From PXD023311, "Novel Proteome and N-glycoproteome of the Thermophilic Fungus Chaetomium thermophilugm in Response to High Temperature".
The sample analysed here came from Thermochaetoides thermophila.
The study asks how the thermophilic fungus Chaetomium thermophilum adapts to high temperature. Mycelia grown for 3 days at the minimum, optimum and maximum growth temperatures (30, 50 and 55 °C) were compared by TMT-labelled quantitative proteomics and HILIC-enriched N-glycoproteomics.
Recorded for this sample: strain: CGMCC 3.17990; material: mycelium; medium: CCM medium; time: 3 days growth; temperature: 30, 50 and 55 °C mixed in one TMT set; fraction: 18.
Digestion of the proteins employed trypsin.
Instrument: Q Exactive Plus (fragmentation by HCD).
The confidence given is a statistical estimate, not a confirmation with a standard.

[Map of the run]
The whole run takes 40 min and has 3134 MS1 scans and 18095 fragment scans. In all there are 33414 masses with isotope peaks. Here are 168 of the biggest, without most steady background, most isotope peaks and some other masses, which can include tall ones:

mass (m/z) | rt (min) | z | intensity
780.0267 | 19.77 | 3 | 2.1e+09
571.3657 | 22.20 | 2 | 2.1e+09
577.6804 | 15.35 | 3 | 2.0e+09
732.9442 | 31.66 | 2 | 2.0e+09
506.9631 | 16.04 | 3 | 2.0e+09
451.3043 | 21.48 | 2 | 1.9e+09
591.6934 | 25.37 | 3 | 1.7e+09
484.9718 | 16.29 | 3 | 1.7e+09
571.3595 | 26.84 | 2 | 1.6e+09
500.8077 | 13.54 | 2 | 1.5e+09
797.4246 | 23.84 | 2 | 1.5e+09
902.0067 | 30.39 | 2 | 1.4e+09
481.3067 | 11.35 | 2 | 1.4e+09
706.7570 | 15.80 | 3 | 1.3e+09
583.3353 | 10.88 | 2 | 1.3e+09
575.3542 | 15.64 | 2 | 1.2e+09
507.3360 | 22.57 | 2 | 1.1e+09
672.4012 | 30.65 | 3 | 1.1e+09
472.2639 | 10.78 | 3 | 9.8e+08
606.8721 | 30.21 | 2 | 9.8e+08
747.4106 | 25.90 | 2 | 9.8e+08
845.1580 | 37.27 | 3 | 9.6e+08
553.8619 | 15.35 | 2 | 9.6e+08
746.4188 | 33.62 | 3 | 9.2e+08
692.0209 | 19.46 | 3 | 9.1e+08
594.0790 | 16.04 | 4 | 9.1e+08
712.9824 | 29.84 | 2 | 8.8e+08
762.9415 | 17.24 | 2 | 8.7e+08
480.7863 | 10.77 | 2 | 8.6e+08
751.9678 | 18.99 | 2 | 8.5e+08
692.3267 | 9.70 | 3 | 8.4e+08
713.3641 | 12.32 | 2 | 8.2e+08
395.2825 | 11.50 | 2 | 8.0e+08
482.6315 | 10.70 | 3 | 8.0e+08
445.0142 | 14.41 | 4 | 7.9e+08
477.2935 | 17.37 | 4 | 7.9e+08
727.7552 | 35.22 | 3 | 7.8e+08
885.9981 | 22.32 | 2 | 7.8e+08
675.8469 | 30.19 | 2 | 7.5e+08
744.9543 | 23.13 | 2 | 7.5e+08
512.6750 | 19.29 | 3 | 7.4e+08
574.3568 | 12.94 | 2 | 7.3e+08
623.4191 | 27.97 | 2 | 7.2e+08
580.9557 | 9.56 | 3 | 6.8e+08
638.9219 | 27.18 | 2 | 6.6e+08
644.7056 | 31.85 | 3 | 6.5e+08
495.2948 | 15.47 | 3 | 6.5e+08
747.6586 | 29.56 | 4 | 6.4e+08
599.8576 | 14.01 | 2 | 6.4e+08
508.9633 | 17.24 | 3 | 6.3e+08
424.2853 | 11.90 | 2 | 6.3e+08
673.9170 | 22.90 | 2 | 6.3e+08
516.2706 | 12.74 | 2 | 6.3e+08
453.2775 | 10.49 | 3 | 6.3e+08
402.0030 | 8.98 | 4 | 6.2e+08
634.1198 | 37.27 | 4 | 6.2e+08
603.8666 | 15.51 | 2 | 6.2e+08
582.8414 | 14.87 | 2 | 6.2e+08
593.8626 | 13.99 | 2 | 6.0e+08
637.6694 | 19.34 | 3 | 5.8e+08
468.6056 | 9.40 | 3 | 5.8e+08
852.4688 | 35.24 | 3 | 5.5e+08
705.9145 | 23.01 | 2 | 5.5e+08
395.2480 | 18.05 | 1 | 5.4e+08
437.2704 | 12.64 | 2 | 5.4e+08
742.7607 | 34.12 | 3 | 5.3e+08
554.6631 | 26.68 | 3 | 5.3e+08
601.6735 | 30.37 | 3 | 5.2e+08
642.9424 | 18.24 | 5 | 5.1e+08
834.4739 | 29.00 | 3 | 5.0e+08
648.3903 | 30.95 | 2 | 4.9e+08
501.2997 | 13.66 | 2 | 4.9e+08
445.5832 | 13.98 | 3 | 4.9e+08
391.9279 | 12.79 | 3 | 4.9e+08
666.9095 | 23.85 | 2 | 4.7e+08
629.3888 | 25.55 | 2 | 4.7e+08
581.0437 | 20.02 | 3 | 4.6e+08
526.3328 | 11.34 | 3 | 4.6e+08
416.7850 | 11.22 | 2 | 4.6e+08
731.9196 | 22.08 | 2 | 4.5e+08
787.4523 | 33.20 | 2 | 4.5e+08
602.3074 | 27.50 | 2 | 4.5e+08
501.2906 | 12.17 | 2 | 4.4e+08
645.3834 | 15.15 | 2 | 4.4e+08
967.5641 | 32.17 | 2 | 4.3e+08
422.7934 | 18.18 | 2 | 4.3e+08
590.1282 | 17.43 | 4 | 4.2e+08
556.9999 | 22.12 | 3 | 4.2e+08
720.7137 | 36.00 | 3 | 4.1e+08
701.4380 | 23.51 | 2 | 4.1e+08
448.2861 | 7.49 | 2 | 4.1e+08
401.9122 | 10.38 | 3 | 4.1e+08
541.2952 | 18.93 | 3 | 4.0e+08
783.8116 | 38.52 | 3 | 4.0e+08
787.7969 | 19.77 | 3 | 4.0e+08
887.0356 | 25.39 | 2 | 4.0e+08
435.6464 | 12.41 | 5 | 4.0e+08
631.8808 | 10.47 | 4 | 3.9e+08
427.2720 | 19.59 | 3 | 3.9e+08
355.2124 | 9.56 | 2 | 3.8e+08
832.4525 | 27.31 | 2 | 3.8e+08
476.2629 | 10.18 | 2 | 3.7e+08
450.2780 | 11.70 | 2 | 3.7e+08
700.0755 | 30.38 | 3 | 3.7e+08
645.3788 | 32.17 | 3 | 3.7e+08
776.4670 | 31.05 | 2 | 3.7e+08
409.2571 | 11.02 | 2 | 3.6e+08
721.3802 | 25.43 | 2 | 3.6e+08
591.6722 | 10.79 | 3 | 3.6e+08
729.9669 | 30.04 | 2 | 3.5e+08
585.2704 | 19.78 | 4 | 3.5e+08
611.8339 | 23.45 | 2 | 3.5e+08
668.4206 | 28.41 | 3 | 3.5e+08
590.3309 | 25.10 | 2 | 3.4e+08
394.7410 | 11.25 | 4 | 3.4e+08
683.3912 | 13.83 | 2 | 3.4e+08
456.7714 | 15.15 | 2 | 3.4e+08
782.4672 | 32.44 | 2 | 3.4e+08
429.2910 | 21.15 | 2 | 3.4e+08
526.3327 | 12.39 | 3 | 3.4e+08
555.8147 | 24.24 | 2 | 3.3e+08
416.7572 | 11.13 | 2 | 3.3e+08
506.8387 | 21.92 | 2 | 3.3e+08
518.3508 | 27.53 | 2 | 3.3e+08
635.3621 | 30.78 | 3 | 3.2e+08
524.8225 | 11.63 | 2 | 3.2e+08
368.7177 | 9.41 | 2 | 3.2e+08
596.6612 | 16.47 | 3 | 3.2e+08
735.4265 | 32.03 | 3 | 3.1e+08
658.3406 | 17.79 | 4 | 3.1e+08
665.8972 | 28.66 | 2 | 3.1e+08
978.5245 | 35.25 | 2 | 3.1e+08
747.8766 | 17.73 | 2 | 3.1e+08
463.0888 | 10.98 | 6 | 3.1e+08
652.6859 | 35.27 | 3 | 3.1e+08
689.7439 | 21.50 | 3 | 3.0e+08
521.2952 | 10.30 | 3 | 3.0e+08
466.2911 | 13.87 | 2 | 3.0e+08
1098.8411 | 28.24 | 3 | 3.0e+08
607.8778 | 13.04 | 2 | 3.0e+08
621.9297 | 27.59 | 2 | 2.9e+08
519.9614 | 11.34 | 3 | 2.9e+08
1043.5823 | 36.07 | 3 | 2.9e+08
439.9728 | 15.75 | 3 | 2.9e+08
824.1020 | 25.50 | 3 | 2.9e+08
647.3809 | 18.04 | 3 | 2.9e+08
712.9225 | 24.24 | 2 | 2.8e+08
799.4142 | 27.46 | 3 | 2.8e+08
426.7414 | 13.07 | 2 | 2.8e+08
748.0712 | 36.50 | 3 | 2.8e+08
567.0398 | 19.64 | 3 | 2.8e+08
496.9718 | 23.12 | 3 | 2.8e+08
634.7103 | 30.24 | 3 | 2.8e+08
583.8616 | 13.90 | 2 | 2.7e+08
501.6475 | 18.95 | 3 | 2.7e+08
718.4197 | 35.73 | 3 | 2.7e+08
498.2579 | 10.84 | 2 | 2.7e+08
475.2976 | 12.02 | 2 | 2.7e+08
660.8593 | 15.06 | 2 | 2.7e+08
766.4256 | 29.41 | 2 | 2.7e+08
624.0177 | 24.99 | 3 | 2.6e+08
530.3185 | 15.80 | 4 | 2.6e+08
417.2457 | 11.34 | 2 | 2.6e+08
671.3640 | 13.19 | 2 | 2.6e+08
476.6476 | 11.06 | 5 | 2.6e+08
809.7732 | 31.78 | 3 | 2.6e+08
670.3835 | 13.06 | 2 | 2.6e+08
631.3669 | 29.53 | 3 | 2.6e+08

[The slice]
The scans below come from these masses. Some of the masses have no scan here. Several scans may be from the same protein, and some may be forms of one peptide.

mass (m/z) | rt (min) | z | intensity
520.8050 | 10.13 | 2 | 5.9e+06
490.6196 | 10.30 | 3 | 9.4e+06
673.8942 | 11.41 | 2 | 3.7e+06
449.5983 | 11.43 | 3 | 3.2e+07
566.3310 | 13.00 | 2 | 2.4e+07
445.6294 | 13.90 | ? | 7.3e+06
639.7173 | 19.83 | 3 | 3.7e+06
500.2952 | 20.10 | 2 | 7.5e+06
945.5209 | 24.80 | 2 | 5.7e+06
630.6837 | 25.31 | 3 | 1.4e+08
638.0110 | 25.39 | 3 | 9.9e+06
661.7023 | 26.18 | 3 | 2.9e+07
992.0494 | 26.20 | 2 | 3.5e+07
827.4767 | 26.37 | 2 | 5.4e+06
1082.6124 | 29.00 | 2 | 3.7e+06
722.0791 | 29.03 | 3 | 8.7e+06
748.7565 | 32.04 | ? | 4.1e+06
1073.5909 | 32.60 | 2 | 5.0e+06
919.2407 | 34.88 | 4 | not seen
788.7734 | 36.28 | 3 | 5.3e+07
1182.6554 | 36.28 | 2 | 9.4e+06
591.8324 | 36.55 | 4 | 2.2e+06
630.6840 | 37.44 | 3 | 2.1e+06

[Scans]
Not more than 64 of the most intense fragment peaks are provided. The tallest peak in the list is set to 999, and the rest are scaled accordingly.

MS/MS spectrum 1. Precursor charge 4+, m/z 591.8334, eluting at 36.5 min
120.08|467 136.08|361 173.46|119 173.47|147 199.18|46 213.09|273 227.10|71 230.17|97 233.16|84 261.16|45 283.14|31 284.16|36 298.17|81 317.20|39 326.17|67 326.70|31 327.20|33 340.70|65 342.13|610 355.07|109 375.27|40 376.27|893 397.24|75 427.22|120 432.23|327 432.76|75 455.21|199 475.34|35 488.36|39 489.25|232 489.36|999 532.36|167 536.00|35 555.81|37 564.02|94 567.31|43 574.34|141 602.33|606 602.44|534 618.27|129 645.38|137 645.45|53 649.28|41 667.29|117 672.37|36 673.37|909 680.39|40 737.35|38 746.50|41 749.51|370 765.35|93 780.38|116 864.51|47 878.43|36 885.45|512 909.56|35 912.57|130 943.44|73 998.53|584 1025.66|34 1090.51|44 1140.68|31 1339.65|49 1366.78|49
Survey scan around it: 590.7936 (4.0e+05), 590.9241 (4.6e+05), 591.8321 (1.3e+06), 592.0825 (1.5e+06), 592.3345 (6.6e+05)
What each peak is: 120.08 imm F, 136.08 imm Y, 213.09 int. PD, 227.10 int. PE, 230.17 whole tag, 233.16 int. FL-CO, 261.16 int. FL, 317.20 b1, 326.17 int. PDI, 342.13 int. PED, 376.27 y1, 432.23 b2, 455.21 int. DIPE, 489.25 b3, 489.36 y2, 574.34 a4, 602.33 b4, 602.44 y3, 618.27 int. PEDLY, 645.38 a5, 667.29 int. PDIPED, 673.37 b5, 749.51 y4, 765.35 int. PEDLYF, 885.45 b7, 912.57 y5, 998.53 b8, 1025.66 y6, 1140.68 y7, 1339.65 b11, 1366.78 y9
Matches:
1. [TMT6plex]-SN[Deamidated]GLAPDIPEDLYFLIK[TMT6plex] [99%]

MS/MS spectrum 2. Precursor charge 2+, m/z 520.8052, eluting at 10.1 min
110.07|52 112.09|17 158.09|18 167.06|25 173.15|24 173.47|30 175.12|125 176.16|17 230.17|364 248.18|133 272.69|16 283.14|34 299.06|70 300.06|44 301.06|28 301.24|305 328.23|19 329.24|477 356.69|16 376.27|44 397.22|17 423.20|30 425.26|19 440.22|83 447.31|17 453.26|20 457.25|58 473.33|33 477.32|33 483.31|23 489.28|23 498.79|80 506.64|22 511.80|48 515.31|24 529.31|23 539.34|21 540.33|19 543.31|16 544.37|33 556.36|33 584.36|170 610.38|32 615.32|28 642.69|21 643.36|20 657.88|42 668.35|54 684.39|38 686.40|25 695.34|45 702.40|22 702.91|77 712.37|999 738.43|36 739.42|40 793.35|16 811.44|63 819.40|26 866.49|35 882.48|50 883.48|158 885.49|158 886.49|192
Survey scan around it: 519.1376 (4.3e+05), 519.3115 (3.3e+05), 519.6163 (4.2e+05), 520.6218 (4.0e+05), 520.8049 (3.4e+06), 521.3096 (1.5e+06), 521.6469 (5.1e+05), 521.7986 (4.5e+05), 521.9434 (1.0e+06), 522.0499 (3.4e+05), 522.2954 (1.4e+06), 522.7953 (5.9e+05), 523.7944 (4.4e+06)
What each peak is: 112.09 imm R-NH3, 158.09 y1-NH3, 175.12 y1, 230.17 whole tag, 283.14 int. PGQ, 301.24 a1, 329.24 b1, 356.69 y7²⁺, 440.22 y4-NH3, 457.25 y4, 483.31 b3, 511.80 precursor-H2O²⁺, 556.36 a4, 584.36 b4, 615.32 y6, 695.34 y7-NH3, 712.37 y7, 738.43 b6, 866.49 b7
Matches:
1. [TMT6plex]-VPGTPGQR [80%]

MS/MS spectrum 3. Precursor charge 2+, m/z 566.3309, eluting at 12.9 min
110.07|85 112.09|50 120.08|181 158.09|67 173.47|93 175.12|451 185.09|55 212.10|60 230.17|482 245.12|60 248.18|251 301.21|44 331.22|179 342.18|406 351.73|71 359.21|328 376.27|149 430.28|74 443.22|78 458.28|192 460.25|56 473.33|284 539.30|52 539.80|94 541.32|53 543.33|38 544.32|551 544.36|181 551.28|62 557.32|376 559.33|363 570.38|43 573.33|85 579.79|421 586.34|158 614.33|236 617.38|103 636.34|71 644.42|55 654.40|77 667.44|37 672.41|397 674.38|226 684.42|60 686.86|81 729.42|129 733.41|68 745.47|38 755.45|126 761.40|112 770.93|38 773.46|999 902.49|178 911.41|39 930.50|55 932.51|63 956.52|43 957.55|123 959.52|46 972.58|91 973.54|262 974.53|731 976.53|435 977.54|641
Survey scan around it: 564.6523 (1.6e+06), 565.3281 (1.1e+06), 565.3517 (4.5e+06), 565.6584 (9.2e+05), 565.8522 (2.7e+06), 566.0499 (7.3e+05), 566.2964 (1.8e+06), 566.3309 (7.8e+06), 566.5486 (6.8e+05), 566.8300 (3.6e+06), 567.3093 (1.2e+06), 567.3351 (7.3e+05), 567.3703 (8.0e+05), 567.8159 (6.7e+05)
What each peak is: 112.09 imm R-NH3, 158.09 y1-NH3, 175.12 y1, 185.09 int. PS, 230.17 whole tag, 245.12 y2-NH3, 331.22 a1, 342.18 y3-NH3, 359.21 b1, 430.28 a2, 443.22 y4-NH3, 458.28 b2, 460.25 y4, 541.32 b3-H2O, 557.32 precursor-H2O²⁺, 559.33 b3, 573.33 y5, 644.42 a4, 654.40 b4-H2O, 672.41 b4, 674.38 y6, 745.47 a5, 755.45 b5-H2O, 773.46 b5, 957.55 b7
Matches:
1. [TMT6plex]-EVTITPSR [99%]

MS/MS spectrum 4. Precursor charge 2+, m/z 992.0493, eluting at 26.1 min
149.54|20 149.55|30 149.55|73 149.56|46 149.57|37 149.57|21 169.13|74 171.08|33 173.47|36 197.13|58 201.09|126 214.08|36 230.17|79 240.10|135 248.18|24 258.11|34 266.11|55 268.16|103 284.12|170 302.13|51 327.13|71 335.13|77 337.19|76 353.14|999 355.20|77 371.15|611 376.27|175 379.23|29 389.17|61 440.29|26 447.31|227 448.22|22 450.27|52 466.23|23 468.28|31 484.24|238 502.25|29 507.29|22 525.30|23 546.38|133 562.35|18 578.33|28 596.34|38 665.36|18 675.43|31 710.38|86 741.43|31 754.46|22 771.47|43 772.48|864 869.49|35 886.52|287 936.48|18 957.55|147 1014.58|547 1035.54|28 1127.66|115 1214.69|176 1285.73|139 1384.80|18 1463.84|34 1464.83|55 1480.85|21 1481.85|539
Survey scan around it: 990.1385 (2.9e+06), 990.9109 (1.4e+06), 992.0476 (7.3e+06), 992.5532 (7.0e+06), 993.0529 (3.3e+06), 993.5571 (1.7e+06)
What each peak is: 169.13 int. PV-CO, 197.13 int. PV, 201.09 b2, 230.17 whole tag, 268.16 int. PVA, 284.12 b3-H2O, 302.13 b3, 355.20 int. PVAS, 371.15 b4-H2O, 376.27 y1, 389.17 b4, 447.31 y2, 468.28 int. PVASL, 484.24 b5-H2O, 502.25 b5, 525.30 int. PVASLG, 546.38 y3, 675.43 y4, 741.43 y13²⁺, 754.46 y5-H2O, 772.48 y5, 869.49 y6-NH3, 886.52 y6, 957.55 y7, 1014.58 y8, 1127.66 y9, 1214.69 y10, 1285.73 y11, 1384.80 y12, 1463.84 y13-H2O, 1464.83 y13-NH3, 1481.85 y13
Matches:
1. [Acetyl]-ASTSIPVASLGANPEVAK[TMT6plex] [99%]

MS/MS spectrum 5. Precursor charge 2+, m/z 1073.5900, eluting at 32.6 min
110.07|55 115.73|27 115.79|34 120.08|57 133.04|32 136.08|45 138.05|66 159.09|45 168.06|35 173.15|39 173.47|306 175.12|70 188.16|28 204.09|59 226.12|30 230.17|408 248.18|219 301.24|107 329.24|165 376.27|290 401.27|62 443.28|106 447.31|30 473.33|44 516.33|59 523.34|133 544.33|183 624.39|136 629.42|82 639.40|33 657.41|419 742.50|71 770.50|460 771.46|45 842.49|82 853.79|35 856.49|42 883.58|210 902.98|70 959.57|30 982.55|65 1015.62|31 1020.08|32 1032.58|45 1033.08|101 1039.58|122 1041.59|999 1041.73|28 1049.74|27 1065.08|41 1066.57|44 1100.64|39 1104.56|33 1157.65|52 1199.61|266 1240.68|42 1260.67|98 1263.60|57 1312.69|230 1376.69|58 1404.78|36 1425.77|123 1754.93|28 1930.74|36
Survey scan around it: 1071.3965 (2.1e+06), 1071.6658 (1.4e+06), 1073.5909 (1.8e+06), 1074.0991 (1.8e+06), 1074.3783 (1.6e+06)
What each peak is: 120.08 imm F, 133.04 imm C(cam), 230.17 whole tag, 301.24 a1, 329.24 b1, 376.27 y1, 443.28 b2, 516.33 a3, 523.34 y2, 544.33 b3, 624.39 y3, 629.42 a4, 639.40 b4-H2O, 657.41 b4, 742.50 a5, 770.50 b5, 771.46 y4, 842.49 y5, 883.58 b6, 982.55 y7-CH4SO, 1039.58 y8-CH4SO, 1041.59 precursor-CH4SO²⁺, 1065.08 precursor-NH3²⁺, 1100.64 b8, 1157.65 b9, 1199.61 y9-CH4SO, 1240.68 b10-CH4SO, 1263.60 y9, 1312.69 y10-CH4SO, 1376.69 y10, 1425.77 y11-CH4SO
Matches:
1. [TMT6plex]-VNTLIIC[Carbamidomethyl]GGM[Oxidation]AFTFK[TMT6plex] [99%]

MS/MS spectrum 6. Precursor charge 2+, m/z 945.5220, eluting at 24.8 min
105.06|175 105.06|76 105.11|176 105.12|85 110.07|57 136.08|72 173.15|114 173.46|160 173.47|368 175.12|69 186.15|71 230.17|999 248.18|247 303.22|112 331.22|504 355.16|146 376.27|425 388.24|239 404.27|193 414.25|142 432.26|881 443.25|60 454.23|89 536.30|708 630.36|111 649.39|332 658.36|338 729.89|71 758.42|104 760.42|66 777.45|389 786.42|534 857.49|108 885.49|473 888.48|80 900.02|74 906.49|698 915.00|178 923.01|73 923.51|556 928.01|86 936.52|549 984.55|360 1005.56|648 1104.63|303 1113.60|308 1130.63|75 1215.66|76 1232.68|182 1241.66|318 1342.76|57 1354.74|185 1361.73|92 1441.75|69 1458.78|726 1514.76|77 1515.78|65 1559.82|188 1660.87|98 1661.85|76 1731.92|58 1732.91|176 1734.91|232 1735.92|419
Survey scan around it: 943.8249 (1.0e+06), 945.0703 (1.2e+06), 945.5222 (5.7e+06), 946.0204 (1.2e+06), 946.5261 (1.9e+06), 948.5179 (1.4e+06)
What each peak is: 230.17 whole tag, 303.22 a1, 331.22 b1, 355.16 int. PEQ, 376.27 y1, 404.27 a2, 414.25 b2-H2O, 432.26 b2, 454.23 int. PEQV, 536.30 y2, 630.36 a4, 649.39 y3, 658.36 b4, 729.89 y10²⁺, 758.42 a5, 760.42 y4-NH3, 777.45 y4, 786.42 b5, 857.49 a6, 885.49 b6, 888.48 y5-H2O, 906.49 y5, 936.52 precursor-H2O²⁺, 984.55 b7, 1005.56 y6, 1104.63 y7, 1113.60 b8, 1215.66 y8-NH3, 1232.68 y8, 1241.66 b9, 1354.74 b10, 1361.73 y9, 1441.75 y10-NH3, 1458.78 y10, 1514.76 b11, 1559.82 y11
Matches:
1. [TMT6plex]-TTPEQVVEQIC[Carbamidomethyl]K[TMT6plex] [99%]

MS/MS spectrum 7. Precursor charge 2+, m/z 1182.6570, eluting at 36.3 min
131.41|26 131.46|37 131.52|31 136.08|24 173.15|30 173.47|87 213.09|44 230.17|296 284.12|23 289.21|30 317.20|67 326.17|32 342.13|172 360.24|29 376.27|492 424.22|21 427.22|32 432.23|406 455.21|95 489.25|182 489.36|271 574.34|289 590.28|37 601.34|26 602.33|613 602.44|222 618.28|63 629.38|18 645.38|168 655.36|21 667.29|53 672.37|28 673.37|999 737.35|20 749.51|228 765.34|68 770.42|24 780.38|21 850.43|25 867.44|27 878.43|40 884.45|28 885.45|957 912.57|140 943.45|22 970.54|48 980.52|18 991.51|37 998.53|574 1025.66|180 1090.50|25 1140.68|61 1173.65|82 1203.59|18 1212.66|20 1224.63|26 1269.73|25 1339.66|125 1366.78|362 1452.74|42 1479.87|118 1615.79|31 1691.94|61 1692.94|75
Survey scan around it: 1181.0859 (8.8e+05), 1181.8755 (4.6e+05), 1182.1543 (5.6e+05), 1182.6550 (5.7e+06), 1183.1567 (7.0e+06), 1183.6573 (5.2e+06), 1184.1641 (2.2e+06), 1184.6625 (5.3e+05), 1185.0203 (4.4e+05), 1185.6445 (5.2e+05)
The same neutral mass as scan 1, at another charge and at about the same time. Recurring here: that scan's y1, y2, y3, y4, y5, y6, y7 and y9.
What each peak is: 136.08 imm Y, 213.09 int. PD, 230.17 whole tag, 284.12 int. APD, 289.21 a1, 317.20 b1, 326.17 int. PDI, 342.13 int. PED, 376.27 y1, 424.22 int. LYF, 432.23 b2, 455.21 int. DIPE, 489.25 b3, 489.36 y2, 574.34 a4, 602.33 b4, 602.44 y3, 618.28 int. PEDLY, 645.38 a5, 655.36 b5-H2O, 667.29 int. PDIPED, 673.37 b5, 749.51 y4, 765.34 int. PEDLYF, 770.42 b6, 867.44 b7-H2O, 885.45 b7, 912.57 y5, 970.54 a8, 980.52 b8-H2O, 998.53 b8, 1025.66 y6, 1140.68 y7, 1173.65 precursor-H2O²⁺, 1224.63 b10, 1269.73 y8, 1339.66 b11, 1366.78 y9, 1452.74 b12, 1479.87 y10, 1615.79 b13, 1691.94 y12, 1692.94 y12 isotope
Matches:
1. [TMT6plex]-SN[Deamidated]GLAPDIPEDLYFLIK[TMT6plex] [99%]

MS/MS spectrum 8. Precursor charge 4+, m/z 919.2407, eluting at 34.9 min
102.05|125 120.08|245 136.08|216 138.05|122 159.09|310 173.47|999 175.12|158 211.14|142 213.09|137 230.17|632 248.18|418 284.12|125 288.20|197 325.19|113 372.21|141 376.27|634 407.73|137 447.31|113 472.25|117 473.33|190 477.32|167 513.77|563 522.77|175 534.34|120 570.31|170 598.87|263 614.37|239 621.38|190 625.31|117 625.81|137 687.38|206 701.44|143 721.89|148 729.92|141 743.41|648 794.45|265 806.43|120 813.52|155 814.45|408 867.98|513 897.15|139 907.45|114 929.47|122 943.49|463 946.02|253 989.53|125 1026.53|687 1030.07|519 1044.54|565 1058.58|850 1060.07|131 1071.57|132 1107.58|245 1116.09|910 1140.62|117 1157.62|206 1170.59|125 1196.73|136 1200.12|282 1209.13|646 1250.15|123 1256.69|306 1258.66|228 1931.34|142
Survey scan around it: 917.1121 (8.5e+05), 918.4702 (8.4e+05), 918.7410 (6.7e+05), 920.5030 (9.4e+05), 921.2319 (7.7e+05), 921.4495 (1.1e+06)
What each peak is: 102.05 imm E, 120.08 imm F, 159.09 imm W, 230.17 whole tag, 325.19 int. PAGV, 376.27 y1, 472.25 int. PAGVF, 477.32 y2, 534.34 y3, 598.87 y7²⁺, 614.37 b4, 621.38 y4, 729.92 y9²⁺, 743.41 b5, 794.45 y10²⁺, 806.43 y18³⁺, 814.45 b6, 867.98 y11²⁺, 943.49 b7, 946.02 y13²⁺, 1026.53 b8-H2O, 1030.07 y15²⁺, 1044.54 b8, 1058.58 y16²⁺, 1107.58 y17-NH3²⁺, 1116.09 y17²⁺, 1157.62 b9, 1196.73 y7, 1200.12 y18-H2O²⁺, 1209.13 y18²⁺, 1250.15 y19-NH3²⁺, 1256.69 b10, 1258.66 y19²⁺
Matches:
1. [TMT6plex]-AAIEEAETIVWN[Deamidated]GPAGVFEFDK[TMT6plex]FASGTK[TMT6plex] with an M+1 precursor [90%]

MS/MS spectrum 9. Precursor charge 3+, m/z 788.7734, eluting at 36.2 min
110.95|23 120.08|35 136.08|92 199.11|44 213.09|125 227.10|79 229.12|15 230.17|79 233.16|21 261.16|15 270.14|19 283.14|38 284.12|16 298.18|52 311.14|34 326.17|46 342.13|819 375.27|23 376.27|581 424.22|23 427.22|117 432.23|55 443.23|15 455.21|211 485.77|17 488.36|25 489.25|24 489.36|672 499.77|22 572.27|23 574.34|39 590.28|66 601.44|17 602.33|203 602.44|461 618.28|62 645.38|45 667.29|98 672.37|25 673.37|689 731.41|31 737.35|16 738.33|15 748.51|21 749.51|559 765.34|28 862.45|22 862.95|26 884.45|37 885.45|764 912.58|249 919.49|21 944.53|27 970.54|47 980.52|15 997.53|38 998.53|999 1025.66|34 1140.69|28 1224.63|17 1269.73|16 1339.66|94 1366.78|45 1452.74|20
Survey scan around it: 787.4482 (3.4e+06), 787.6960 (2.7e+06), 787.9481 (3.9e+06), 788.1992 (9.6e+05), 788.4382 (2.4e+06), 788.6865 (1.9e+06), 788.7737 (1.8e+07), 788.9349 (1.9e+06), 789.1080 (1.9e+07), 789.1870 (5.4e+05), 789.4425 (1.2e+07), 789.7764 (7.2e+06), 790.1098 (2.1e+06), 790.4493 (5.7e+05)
Same neutral mass as scan 7, in a different charge state and at about the same time. The peaks in common include that scan's y2, y3, y4, y5, y6, y7, y8 and y9.
What each peak is: 120.08 imm F, 136.08 imm Y, 199.11 int. PE-CO, 213.09 int. PD, 227.10 int. PE, 229.12 int. DI, 230.17 whole tag, 233.16 int. FL-CO, 261.16 int. FL, 283.14 int. YF-CO, 284.12 int. APD, 311.14 int. YF, 326.17 int. PDI, 342.13 int. PED, 376.27 y1, 424.22 int. LYF, 432.23 b2, 455.21 int. DIPE, 489.25 b3, 489.36 y2, 574.34 a4, 602.33 b4, 602.44 y3, 618.28 int. PEDLY, 645.38 a5, 667.29 int. PDIPED, 673.37 b5, 749.51 y4, 765.34 int. PEDLYF, 885.45 b7, 912.58 y5, 970.54 a8, 980.52 b8-H2O, 998.53 b8, 1025.66 y6, 1140.69 y7, 1224.63 b10, 1269.73 y8, 1339.66 b11, 1366.78 y9, 1452.74 b12
Matches:
1. [TMT6plex]-SN[Deamidated]GLAPDIPEDLYFLIK[TMT6plex] [98%]

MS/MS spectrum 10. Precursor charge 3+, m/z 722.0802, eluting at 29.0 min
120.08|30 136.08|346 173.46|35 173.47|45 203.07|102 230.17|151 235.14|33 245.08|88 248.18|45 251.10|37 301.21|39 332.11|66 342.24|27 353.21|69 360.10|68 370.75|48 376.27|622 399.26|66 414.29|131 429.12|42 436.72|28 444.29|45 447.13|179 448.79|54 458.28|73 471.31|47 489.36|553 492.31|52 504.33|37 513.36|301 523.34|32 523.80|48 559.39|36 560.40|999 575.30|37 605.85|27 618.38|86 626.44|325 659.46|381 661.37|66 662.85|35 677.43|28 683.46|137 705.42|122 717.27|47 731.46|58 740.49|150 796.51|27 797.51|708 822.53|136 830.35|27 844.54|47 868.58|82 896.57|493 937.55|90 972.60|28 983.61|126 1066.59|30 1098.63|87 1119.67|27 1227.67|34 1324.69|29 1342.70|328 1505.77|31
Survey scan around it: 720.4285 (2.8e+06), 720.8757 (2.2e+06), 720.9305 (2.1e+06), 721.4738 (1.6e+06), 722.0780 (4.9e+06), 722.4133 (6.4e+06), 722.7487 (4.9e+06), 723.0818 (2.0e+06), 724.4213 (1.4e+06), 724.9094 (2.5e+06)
What each peak is: 136.08 imm Y, 203.07 int. SD, 230.17 whole tag, 245.08 int. DE, 301.21 b1, 332.11 int. SDE, 360.10 int. DED, 376.27 y1, 414.29 b2, 447.13 int. SDED, 489.36 y2, 513.36 b3, 560.40 y3, 626.44 b4, 659.46 y4, 683.46 b5, 740.49 b6, 797.51 b7, 822.53 y5, 868.58 a8, 896.57 b8, 937.55 y6, 983.61 b9, 1066.59 y7, 1098.63 b10, 1227.67 b11, 1324.69 b12-H2O, 1342.70 b12, 1505.77 b13
Matches:
1. [TMT6plex]-AIVLGGGVSDEDYVALK[TMT6plex] [99%]

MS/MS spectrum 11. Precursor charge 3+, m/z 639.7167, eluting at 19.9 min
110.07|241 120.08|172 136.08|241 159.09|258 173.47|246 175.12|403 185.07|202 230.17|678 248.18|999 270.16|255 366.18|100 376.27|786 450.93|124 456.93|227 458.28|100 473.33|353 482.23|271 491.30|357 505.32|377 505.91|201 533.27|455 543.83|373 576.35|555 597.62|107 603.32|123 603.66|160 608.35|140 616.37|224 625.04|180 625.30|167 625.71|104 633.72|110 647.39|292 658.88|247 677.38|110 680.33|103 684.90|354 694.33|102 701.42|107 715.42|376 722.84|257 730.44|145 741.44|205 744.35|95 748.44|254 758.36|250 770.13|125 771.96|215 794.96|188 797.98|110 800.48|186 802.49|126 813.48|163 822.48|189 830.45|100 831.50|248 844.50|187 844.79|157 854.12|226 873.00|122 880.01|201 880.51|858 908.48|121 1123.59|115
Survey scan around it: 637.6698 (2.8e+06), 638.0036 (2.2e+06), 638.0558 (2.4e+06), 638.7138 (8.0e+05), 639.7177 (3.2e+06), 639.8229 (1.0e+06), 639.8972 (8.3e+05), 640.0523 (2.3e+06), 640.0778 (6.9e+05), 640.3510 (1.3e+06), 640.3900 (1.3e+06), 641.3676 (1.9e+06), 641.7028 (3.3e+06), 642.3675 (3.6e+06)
What each peak is: 175.12 y1, 230.17 whole tag, 458.28 b2, 543.83 b6²⁺, 608.35 b7²⁺, 633.72 precursor-H2O³⁺, 658.88 b8²⁺, 715.42 b9²⁺, 730.44 y11²⁺, 771.96 b10²⁺, 794.96 y12²⁺, 813.48 y7-H2O, 822.48 b11²⁺, 831.50 y7
Matches:
1. [TMT6plex]-VEVK[TMT6plex]GDETIITVR [99%]

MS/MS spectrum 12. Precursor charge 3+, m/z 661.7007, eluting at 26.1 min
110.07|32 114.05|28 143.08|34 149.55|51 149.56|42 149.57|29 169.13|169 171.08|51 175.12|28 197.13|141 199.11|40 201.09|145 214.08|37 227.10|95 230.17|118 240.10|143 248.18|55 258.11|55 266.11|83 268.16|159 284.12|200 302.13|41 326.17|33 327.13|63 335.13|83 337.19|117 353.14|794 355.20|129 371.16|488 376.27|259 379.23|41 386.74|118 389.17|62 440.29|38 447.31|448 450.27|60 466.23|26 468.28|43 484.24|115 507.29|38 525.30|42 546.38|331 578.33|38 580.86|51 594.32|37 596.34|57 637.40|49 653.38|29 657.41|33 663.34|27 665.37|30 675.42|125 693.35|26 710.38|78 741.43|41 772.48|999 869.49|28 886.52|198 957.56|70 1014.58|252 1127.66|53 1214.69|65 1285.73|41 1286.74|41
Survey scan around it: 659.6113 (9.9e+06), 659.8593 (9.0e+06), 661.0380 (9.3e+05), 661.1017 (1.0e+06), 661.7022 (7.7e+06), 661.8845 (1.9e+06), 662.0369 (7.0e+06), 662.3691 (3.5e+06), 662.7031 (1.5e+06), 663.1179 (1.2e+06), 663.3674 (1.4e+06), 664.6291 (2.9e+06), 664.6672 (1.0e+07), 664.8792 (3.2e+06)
The same neutral mass as scan 4, in a different charge state and at about the same time. The peaks in common include that scan's y5, y6, y7, y8, y9, y10, y11 and y13²⁺.
What each peak is: 114.05 b1, 169.13 int. PV-CO, 197.13 int. PV, 199.11 int. PE-CO, 201.09 b2, 227.10 int. PE, 230.17 whole tag, 268.16 int. PVA, 284.12 b3-H2O, 302.13 b3, 326.17 int. PEV, 355.20 int. PVAS, 371.16 b4-H2O, 376.27 y1, 386.74 y5²⁺, 389.17 b4, 447.31 y2, 468.28 int. PVASL, 484.24 b5-H2O, 525.30 int. PVASLG, 546.38 y3, 657.41 y4-H2O, 675.42 y4, 741.43 y13²⁺, 772.48 y5, 869.49 y6-NH3, 886.52 y6, 957.56 y7, 1014.58 y8, 1127.66 y9, 1214.69 y10, 1285.73 y11, 1286.74 y11 isotope
Matches:
1. [Acetyl]-ASTSIPVASLGANPEVAK[TMT6plex] [99%]

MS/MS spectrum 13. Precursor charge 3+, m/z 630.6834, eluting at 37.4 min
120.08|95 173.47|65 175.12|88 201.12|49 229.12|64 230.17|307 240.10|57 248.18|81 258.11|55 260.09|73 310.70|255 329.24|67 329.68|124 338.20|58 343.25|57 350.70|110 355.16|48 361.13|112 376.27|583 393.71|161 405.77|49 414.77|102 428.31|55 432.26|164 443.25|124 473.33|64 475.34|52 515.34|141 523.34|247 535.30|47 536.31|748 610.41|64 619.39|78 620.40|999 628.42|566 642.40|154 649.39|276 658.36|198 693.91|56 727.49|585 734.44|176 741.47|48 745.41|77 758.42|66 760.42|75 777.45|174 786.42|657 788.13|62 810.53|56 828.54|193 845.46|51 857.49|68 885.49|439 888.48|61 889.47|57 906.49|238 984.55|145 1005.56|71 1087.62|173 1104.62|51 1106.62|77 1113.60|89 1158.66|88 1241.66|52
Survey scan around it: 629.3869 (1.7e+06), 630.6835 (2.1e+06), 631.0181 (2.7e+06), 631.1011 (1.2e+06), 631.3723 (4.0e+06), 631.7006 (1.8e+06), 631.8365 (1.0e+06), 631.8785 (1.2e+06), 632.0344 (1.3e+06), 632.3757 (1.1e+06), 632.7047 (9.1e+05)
The same neutral mass as scan 6, in a different charge state, but 13 min later. Recurring here: that scan's b9, y1, y2, y3, y4, y5, y6 and y7.
What each peak is: 201.12 int. VE-CO, 229.12 int. VE, 230.17 whole tag, 240.10 int. EQ-H2O, 258.11 int. EQ, 355.16 int. PEQ, 376.27 y1, 432.26 b2, 536.31 y2, 649.39 y3, 658.36 b4, 758.42 a5, 760.42 y4-NH3, 777.45 y4, 786.42 b5, 857.49 a6, 885.49 b6, 888.48 y5-H2O, 906.49 y5, 984.55 b7, 1005.56 y6, 1104.62 y7, 1113.60 b8, 1241.66 b9
Matches:
1. [TMT6plex]-TTPEQVVEQIC[Carbamidomethyl]K[TMT6plex] [99%]
Probably co-isolated: [TMT6plex]-VVSLVTSGDANPFK[TMT6plex], charge 3, m/z 631.37; its peaks: 428.31 b2, 515.34 b3, 523.34 y2, 620.40 y3, 628.42 b4, 727.49 b5, 734.44 y4, 828.54 b6, 1087.62 b9, 1158.66 b10

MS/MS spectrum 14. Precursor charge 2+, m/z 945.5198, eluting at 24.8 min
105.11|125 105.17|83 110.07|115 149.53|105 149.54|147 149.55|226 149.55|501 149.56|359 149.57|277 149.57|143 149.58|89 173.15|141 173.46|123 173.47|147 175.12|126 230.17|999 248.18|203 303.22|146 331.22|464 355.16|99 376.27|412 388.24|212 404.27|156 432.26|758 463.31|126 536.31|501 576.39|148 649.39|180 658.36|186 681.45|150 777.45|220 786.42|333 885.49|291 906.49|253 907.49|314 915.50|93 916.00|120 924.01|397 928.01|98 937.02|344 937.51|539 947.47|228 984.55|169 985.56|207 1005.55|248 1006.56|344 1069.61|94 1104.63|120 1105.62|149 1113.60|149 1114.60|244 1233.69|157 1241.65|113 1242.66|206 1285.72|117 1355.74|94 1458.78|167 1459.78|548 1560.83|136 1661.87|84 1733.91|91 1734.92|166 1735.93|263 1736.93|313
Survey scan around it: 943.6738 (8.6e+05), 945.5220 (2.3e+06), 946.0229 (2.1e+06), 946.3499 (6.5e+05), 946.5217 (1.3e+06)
Same neutral mass as scan 13, in a different charge state, but 13 min earlier. Shared peaks include that scan's b9, y1, y2, y3, y4, y5, y6 and y7.
What each peak is: 230.17 whole tag, 303.22 a1, 331.22 b1, 355.16 int. PEQ, 376.27 y1, 404.27 a2, 432.26 b2, 536.31 y2, 649.39 y3, 658.36 b4, 777.45 y4, 786.42 b5, 885.49 b6, 906.49 y5, 984.55 b7, 985.56 b7 isotope, 1005.55 y6, 1104.63 y7, 1105.62 y7 isotope, 1113.60 b8, 1241.65 b9, 1458.78 y10
Matches:
1. [TMT6plex]-TTPEQVVEQIC[Carbamidomethyl]K[TMT6plex] [99%]

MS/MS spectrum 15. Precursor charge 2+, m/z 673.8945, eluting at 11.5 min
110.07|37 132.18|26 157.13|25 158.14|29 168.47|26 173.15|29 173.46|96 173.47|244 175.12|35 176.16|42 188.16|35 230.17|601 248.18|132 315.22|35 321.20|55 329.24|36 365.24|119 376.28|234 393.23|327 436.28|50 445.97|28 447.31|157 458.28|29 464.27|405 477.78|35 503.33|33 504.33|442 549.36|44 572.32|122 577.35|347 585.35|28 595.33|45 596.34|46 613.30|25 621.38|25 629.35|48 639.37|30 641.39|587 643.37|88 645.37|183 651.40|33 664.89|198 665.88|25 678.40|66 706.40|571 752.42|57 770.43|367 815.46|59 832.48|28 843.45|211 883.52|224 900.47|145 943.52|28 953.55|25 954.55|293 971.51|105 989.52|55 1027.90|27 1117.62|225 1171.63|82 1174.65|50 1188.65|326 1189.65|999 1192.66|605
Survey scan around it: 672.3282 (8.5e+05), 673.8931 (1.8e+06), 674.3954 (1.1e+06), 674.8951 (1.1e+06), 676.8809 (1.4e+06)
What each peak is: 110.07 imm H, 230.17 whole tag, 321.20 y4²⁺, 365.24 a1, 376.28 y1, 393.23 b1, 436.28 a2, 447.31 y2, 464.27 b2, 477.78 y7²⁺, 504.33 y3, 549.36 a3, 577.35 b3, 641.39 y4, 664.89 precursor-H2O²⁺, 678.40 a4, 706.40 b4, 752.42 y5-H2O, 770.43 y5, 815.46 a5, 843.45 b5, 883.52 y6, 900.47 b6, 943.52 a7, 954.55 y7, 971.51 b7
Matches:
1. [TMT6plex]-YAIEHGAK[TMT6plex] [99%]

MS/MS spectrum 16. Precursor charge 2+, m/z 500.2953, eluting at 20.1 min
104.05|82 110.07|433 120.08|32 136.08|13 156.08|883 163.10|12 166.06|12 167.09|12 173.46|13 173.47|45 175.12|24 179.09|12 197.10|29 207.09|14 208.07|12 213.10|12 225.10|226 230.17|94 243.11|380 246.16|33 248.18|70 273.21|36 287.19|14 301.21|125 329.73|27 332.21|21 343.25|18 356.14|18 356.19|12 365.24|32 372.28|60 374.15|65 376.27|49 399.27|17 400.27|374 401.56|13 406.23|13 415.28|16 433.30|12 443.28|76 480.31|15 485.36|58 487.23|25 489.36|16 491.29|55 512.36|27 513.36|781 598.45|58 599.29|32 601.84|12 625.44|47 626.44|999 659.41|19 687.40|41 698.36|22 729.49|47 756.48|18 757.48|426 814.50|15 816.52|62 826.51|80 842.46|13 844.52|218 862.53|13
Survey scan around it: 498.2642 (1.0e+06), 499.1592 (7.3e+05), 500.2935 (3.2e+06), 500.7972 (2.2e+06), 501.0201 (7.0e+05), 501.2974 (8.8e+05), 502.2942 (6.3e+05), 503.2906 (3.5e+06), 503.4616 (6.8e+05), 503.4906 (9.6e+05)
What each peak is: 104.05 imm M, 110.07 imm H, 156.08 y1, 225.10 y2-H2O, 230.17 whole tag, 243.11 y2, 273.21 a1, 301.21 b1, 356.14 y3-H2O, 372.28 a2, 374.15 y3, 400.27 b2, 485.36 a3, 487.23 y4, 491.29 precursor-H2O²⁺, 513.36 b3, 598.45 a4, 626.44 b4, 729.49 a5, 757.48 b5, 816.52 a6, 826.51 b6-H2O, 844.52 b6
Matches:
1. [TMT6plex]-AVILMSH [99%]

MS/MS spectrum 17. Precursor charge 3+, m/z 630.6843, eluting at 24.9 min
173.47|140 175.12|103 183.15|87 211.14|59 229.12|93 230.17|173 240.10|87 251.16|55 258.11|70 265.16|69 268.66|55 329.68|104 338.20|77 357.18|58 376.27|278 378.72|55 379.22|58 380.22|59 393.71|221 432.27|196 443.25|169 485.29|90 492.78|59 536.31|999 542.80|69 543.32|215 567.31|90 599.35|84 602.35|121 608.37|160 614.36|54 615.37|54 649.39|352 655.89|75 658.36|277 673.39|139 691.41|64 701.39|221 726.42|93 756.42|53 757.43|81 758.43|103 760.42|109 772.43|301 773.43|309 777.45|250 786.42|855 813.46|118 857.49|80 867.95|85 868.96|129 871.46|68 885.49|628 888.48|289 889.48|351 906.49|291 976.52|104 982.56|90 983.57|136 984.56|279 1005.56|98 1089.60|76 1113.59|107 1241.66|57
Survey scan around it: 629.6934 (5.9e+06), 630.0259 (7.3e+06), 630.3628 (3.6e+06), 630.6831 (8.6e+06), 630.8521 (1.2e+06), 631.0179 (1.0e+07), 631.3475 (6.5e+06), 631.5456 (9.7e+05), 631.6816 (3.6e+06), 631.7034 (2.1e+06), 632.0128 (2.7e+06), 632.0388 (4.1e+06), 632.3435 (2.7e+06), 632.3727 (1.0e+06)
Same neutral mass as scan 6, at another charge and at about the same time. Recurring here: that scan's b8, b9, y1, y2, y3, y4, y5 and y6.
What each peak is: 229.12 int. VE, 230.17 whole tag, 240.10 int. EQ-H2O, 258.11 int. EQ, 268.66 y2²⁺, 357.18 int. EQV, 376.27 y1, 432.27 b2, 536.31 y2, 649.39 y3, 658.36 b4, 758.43 a5, 760.42 y4-NH3, 777.45 y4, 786.42 b5, 857.49 a6, 885.49 b6, 888.48 y5-H2O, 906.49 y5, 984.56 b7, 1005.56 y6, 1113.59 b8, 1241.66 b9
Matches:
1. [TMT6plex]-TTPEQVVEQIC[Carbamidomethyl]K[TMT6plex] [99%]

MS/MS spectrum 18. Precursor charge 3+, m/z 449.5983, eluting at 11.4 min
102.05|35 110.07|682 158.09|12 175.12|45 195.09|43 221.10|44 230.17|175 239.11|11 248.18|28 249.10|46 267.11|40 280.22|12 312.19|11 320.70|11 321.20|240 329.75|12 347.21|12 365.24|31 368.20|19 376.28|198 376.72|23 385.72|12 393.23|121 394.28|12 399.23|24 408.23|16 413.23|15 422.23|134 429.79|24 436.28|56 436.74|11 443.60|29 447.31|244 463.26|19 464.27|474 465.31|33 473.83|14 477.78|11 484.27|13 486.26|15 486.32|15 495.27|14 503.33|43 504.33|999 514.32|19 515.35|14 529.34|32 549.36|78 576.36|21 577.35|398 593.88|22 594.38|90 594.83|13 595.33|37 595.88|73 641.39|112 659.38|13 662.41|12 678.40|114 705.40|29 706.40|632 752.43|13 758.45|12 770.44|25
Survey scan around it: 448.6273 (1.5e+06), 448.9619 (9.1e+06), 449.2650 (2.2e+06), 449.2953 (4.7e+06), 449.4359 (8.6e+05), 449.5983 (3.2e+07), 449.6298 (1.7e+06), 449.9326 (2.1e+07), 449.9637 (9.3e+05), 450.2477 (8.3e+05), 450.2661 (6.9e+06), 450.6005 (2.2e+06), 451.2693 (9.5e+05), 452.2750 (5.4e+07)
The same neutral mass as scan 15, in a different charge state and at about the same time. Shared peaks include that scan's b4, y1, y2, y3, y4, y4²⁺, y5 and y7²⁺.
What each peak is: 102.05 imm E, 110.07 imm H, 195.09 int. HG, 230.17 whole tag, 239.11 int. EH-CO, 249.10 int. EH-H2O, 267.11 int. EH, 321.20 y4²⁺, 365.24 a1, 376.28 y1, 376.72 y5-H2O²⁺, 385.72 y5²⁺, 393.23 b1, 413.23 b5-H2O²⁺, 422.23 b5²⁺, 436.28 a2, 443.60 precursor-H2O³⁺, 447.31 y2, 464.27 b2, 477.78 y7²⁺, 486.26 b7²⁺, 486.32 y3-H2O, 504.33 y3, 549.36 a3, 577.35 b3, 641.39 y4, 678.40 a4, 706.40 b4, 752.43 y5-H2O, 770.44 y5
Matches:
1. [TMT6plex]-YAIEHGAK[TMT6plex] [99%]

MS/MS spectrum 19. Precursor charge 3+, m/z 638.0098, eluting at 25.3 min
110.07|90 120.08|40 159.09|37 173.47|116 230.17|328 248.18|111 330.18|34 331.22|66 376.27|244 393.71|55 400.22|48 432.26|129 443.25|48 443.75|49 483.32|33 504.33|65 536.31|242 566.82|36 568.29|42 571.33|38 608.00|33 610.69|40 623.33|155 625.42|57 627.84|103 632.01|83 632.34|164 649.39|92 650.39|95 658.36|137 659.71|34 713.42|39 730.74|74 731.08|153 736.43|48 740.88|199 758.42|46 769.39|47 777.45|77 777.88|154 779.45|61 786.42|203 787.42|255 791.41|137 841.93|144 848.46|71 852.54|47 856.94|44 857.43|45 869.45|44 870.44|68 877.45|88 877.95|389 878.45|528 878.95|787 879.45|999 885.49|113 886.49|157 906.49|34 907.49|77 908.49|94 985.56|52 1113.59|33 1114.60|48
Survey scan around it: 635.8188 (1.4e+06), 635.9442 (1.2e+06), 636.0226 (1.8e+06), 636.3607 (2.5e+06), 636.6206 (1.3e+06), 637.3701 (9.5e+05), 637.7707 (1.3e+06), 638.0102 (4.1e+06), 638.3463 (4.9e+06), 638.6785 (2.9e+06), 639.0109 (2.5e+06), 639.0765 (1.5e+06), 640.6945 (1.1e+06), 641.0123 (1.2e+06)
Compared with scan 17, the neutral mass is about 21.98 Da heavier. Shared peaks include that scan's b2, b4, b5, b6, y1, y2, y3 and y4.
What each peak is: 230.17 whole tag, 331.22 b1, 376.27 y1, 432.26 b2, 536.31 y2, 627.84 y8²⁺, 632.01 precursor-H2O³⁺, 632.34 precursor-NH3³⁺, 649.39 y3, 658.36 b4, 740.88 y10²⁺, 758.42 a5, 769.39 b5-NH3, 777.45 y4, 786.42 b5, 791.41 y11²⁺, 885.49 b6
Matches:
1. [TMT6plex]-TTPEQVVEQIC[Carbamidomethyl]K[TMT6plex], carrying a sodium ion in place of a proton (+21.982 Da) at an undetermined site [90%]

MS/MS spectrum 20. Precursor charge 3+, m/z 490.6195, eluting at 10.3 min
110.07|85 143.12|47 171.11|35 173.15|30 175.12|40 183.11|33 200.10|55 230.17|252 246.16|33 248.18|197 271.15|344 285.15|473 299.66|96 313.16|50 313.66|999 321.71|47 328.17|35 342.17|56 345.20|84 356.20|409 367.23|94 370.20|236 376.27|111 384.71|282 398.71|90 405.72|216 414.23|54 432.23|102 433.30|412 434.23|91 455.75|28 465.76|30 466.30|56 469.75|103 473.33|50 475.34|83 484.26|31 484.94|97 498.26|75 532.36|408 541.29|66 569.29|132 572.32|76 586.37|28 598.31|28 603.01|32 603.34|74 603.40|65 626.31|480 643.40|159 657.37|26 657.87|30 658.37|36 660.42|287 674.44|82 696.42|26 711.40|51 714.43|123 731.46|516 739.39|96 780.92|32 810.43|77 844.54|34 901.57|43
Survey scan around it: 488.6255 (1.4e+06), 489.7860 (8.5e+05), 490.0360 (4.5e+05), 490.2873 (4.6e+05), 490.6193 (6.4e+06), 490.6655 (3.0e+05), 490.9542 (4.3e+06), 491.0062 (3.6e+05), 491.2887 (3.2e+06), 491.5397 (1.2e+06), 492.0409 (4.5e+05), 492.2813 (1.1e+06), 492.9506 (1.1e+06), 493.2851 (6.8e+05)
What each peak is: no assignments
Matches: not identified

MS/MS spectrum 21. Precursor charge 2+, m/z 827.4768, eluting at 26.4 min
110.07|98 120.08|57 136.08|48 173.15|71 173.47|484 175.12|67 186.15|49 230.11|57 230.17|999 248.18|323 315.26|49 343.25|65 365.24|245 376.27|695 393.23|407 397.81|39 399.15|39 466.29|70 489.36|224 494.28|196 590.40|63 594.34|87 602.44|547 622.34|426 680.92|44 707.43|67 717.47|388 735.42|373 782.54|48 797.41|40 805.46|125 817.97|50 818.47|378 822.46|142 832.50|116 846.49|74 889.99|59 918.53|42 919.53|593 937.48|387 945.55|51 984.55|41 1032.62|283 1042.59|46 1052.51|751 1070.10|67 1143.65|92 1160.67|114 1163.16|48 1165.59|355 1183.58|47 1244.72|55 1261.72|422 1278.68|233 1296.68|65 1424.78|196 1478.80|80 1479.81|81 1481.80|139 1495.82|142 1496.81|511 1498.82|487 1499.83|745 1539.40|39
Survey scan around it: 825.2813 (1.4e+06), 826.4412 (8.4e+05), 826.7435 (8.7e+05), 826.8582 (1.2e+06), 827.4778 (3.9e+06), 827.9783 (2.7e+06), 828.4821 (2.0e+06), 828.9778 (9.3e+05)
What each peak is: 136.08 imm Y, 230.11 int. TQ, 230.17 whole tag, 365.24 a1, 376.27 y1, 393.23 b1, 466.29 a2, 489.36 y2, 494.28 b2, 594.34 a3, 602.44 y3, 622.34 b3, 707.43 a4, 717.47 y4, 735.42 b4, 818.47 precursor-H2O²⁺, 822.46 b5, 832.50 y5, 919.53 y6, 937.48 b6, 1032.62 y7, 1052.51 b7, 1143.65 y8-NH3, 1160.67 y8, 1165.59 b8, 1261.72 y9, 1278.68 b9
Matches:
1. [TMT6plex]-YTQISDDLLK[TMT6plex] [99%]

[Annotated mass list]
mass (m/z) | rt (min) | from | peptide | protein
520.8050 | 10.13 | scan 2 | [TMT6plex]-VPGTPGQR (uncertain) | Peptide hydrolase (G0S6A3), if the peptide is right
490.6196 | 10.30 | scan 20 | not assigned | -
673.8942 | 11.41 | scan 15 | [TMT6plex]-YAIEHGAK[TMT6plex] | Phosphoglycerate kinase (G0S7X8)
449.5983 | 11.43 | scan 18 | [TMT6plex]-YAIEHGAK[TMT6plex] | Phosphoglycerate kinase (G0S7X8)
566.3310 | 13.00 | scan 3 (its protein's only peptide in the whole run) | [TMT6plex]-EVTITPSR | PDZ GRASP-type domain-containing protein (G0SGT0) (rests on one peptide)
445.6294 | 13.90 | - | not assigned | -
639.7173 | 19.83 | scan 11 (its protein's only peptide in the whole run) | [TMT6plex]-VEVK[TMT6plex]GDETIITVR | Glycogen debranching enzyme (G0SC60) (rests on one peptide)
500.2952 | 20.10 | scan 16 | [TMT6plex]-AVILMSH | Phosphoglycerate kinase (G0S7X8)
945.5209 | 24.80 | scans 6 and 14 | [TMT6plex]-TTPEQVVEQIC[Carbamidomethyl]K[TMT6plex] | 40S ribosomal protein S13-like protein (G0RZM9)
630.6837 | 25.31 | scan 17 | [TMT6plex]-TTPEQVVEQIC[Carbamidomethyl]K[TMT6plex] | 40S ribosomal protein S13-like protein (G0RZM9)
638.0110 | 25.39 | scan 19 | [TMT6plex]-TTPEQVVEQIC[Carbamidomethyl]K[TMT6plex] plus a sodium ion in place of a proton (+21.982 Da), site not determined | 40S ribosomal protein S13-like protein (G0RZM9)
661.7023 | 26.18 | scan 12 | [Acetyl]-ASTSIPVASLGANPEVAK[TMT6plex] | Uncharacterized protein (G0RXT1)
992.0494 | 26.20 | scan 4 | [Acetyl]-ASTSIPVASLGANPEVAK[TMT6plex] | Uncharacterized protein (G0RXT1)
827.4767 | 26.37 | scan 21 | [TMT6plex]-YTQISDDLLK[TMT6plex] | Peptide hydrolase (G0S6A3)
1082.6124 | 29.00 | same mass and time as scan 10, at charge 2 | [TMT6plex]-AIVLGGGVSDEDYVALK[TMT6plex] | Uncharacterized protein (G0RXT1)
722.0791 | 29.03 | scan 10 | [TMT6plex]-AIVLGGGVSDEDYVALK[TMT6plex] | Uncharacterized protein (G0RXT1)
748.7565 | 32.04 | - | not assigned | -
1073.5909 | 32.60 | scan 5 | [TMT6plex]-VNTLIIC[Carbamidomethyl]GGM[Oxidation]AFTFK[TMT6plex] | Phosphoglycerate kinase (G0S7X8)
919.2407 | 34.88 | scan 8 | [TMT6plex]-AAIEEAETIVWN[Deamidated]GPAGVFEFDK[TMT6plex]FASGTK[TMT6plex] with an M+1 precursor | Phosphoglycerate kinase (G0S7X8)
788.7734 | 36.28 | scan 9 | [TMT6plex]-SN[Deamidated]GLAPDIPEDLYFLIK[TMT6plex] | 40S ribosomal protein S13-like protein (G0RZM9)
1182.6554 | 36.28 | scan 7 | [TMT6plex]-SN[Deamidated]GLAPDIPEDLYFLIK[TMT6plex] | 40S ribosomal protein S13-like protein (G0RZM9)
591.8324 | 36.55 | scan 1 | [TMT6plex]-SN[Deamidated]GLAPDIPEDLYFLIK[TMT6plex] | 40S ribosomal protein S13-like protein (G0RZM9)
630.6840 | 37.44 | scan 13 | [TMT6plex]-TTPEQVVEQIC[Carbamidomethyl]K[TMT6plex] | 40S ribosomal protein S13-like protein (G0RZM9)

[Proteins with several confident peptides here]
- Scans 1, 6, 7, 9, 13, 14, 17 and 19: 2 peptides of 40S ribosomal protein S13-like protein (CTHT_0003530, G0RZM9, Chaetomium thermophilum). These scans cover residues 28-39 and 77-93 of its 151 residues.
- Scans 4, 10 and 12: 2 peptides of Uncharacterized protein (CTHT_0000280, G0RXT1, Chaetomium thermophilum). These scans cover residues 2-19 and 77-93 of its 147 residues.
- Scans 5, 8, 15, 16 and 18: 4 peptides of Phosphoglycerate kinase (CTHT_0037370, G0S7X8, Chaetomium thermophilum). These scans cover residues 50-64, 231-245 and 326-353 of its 418 residues.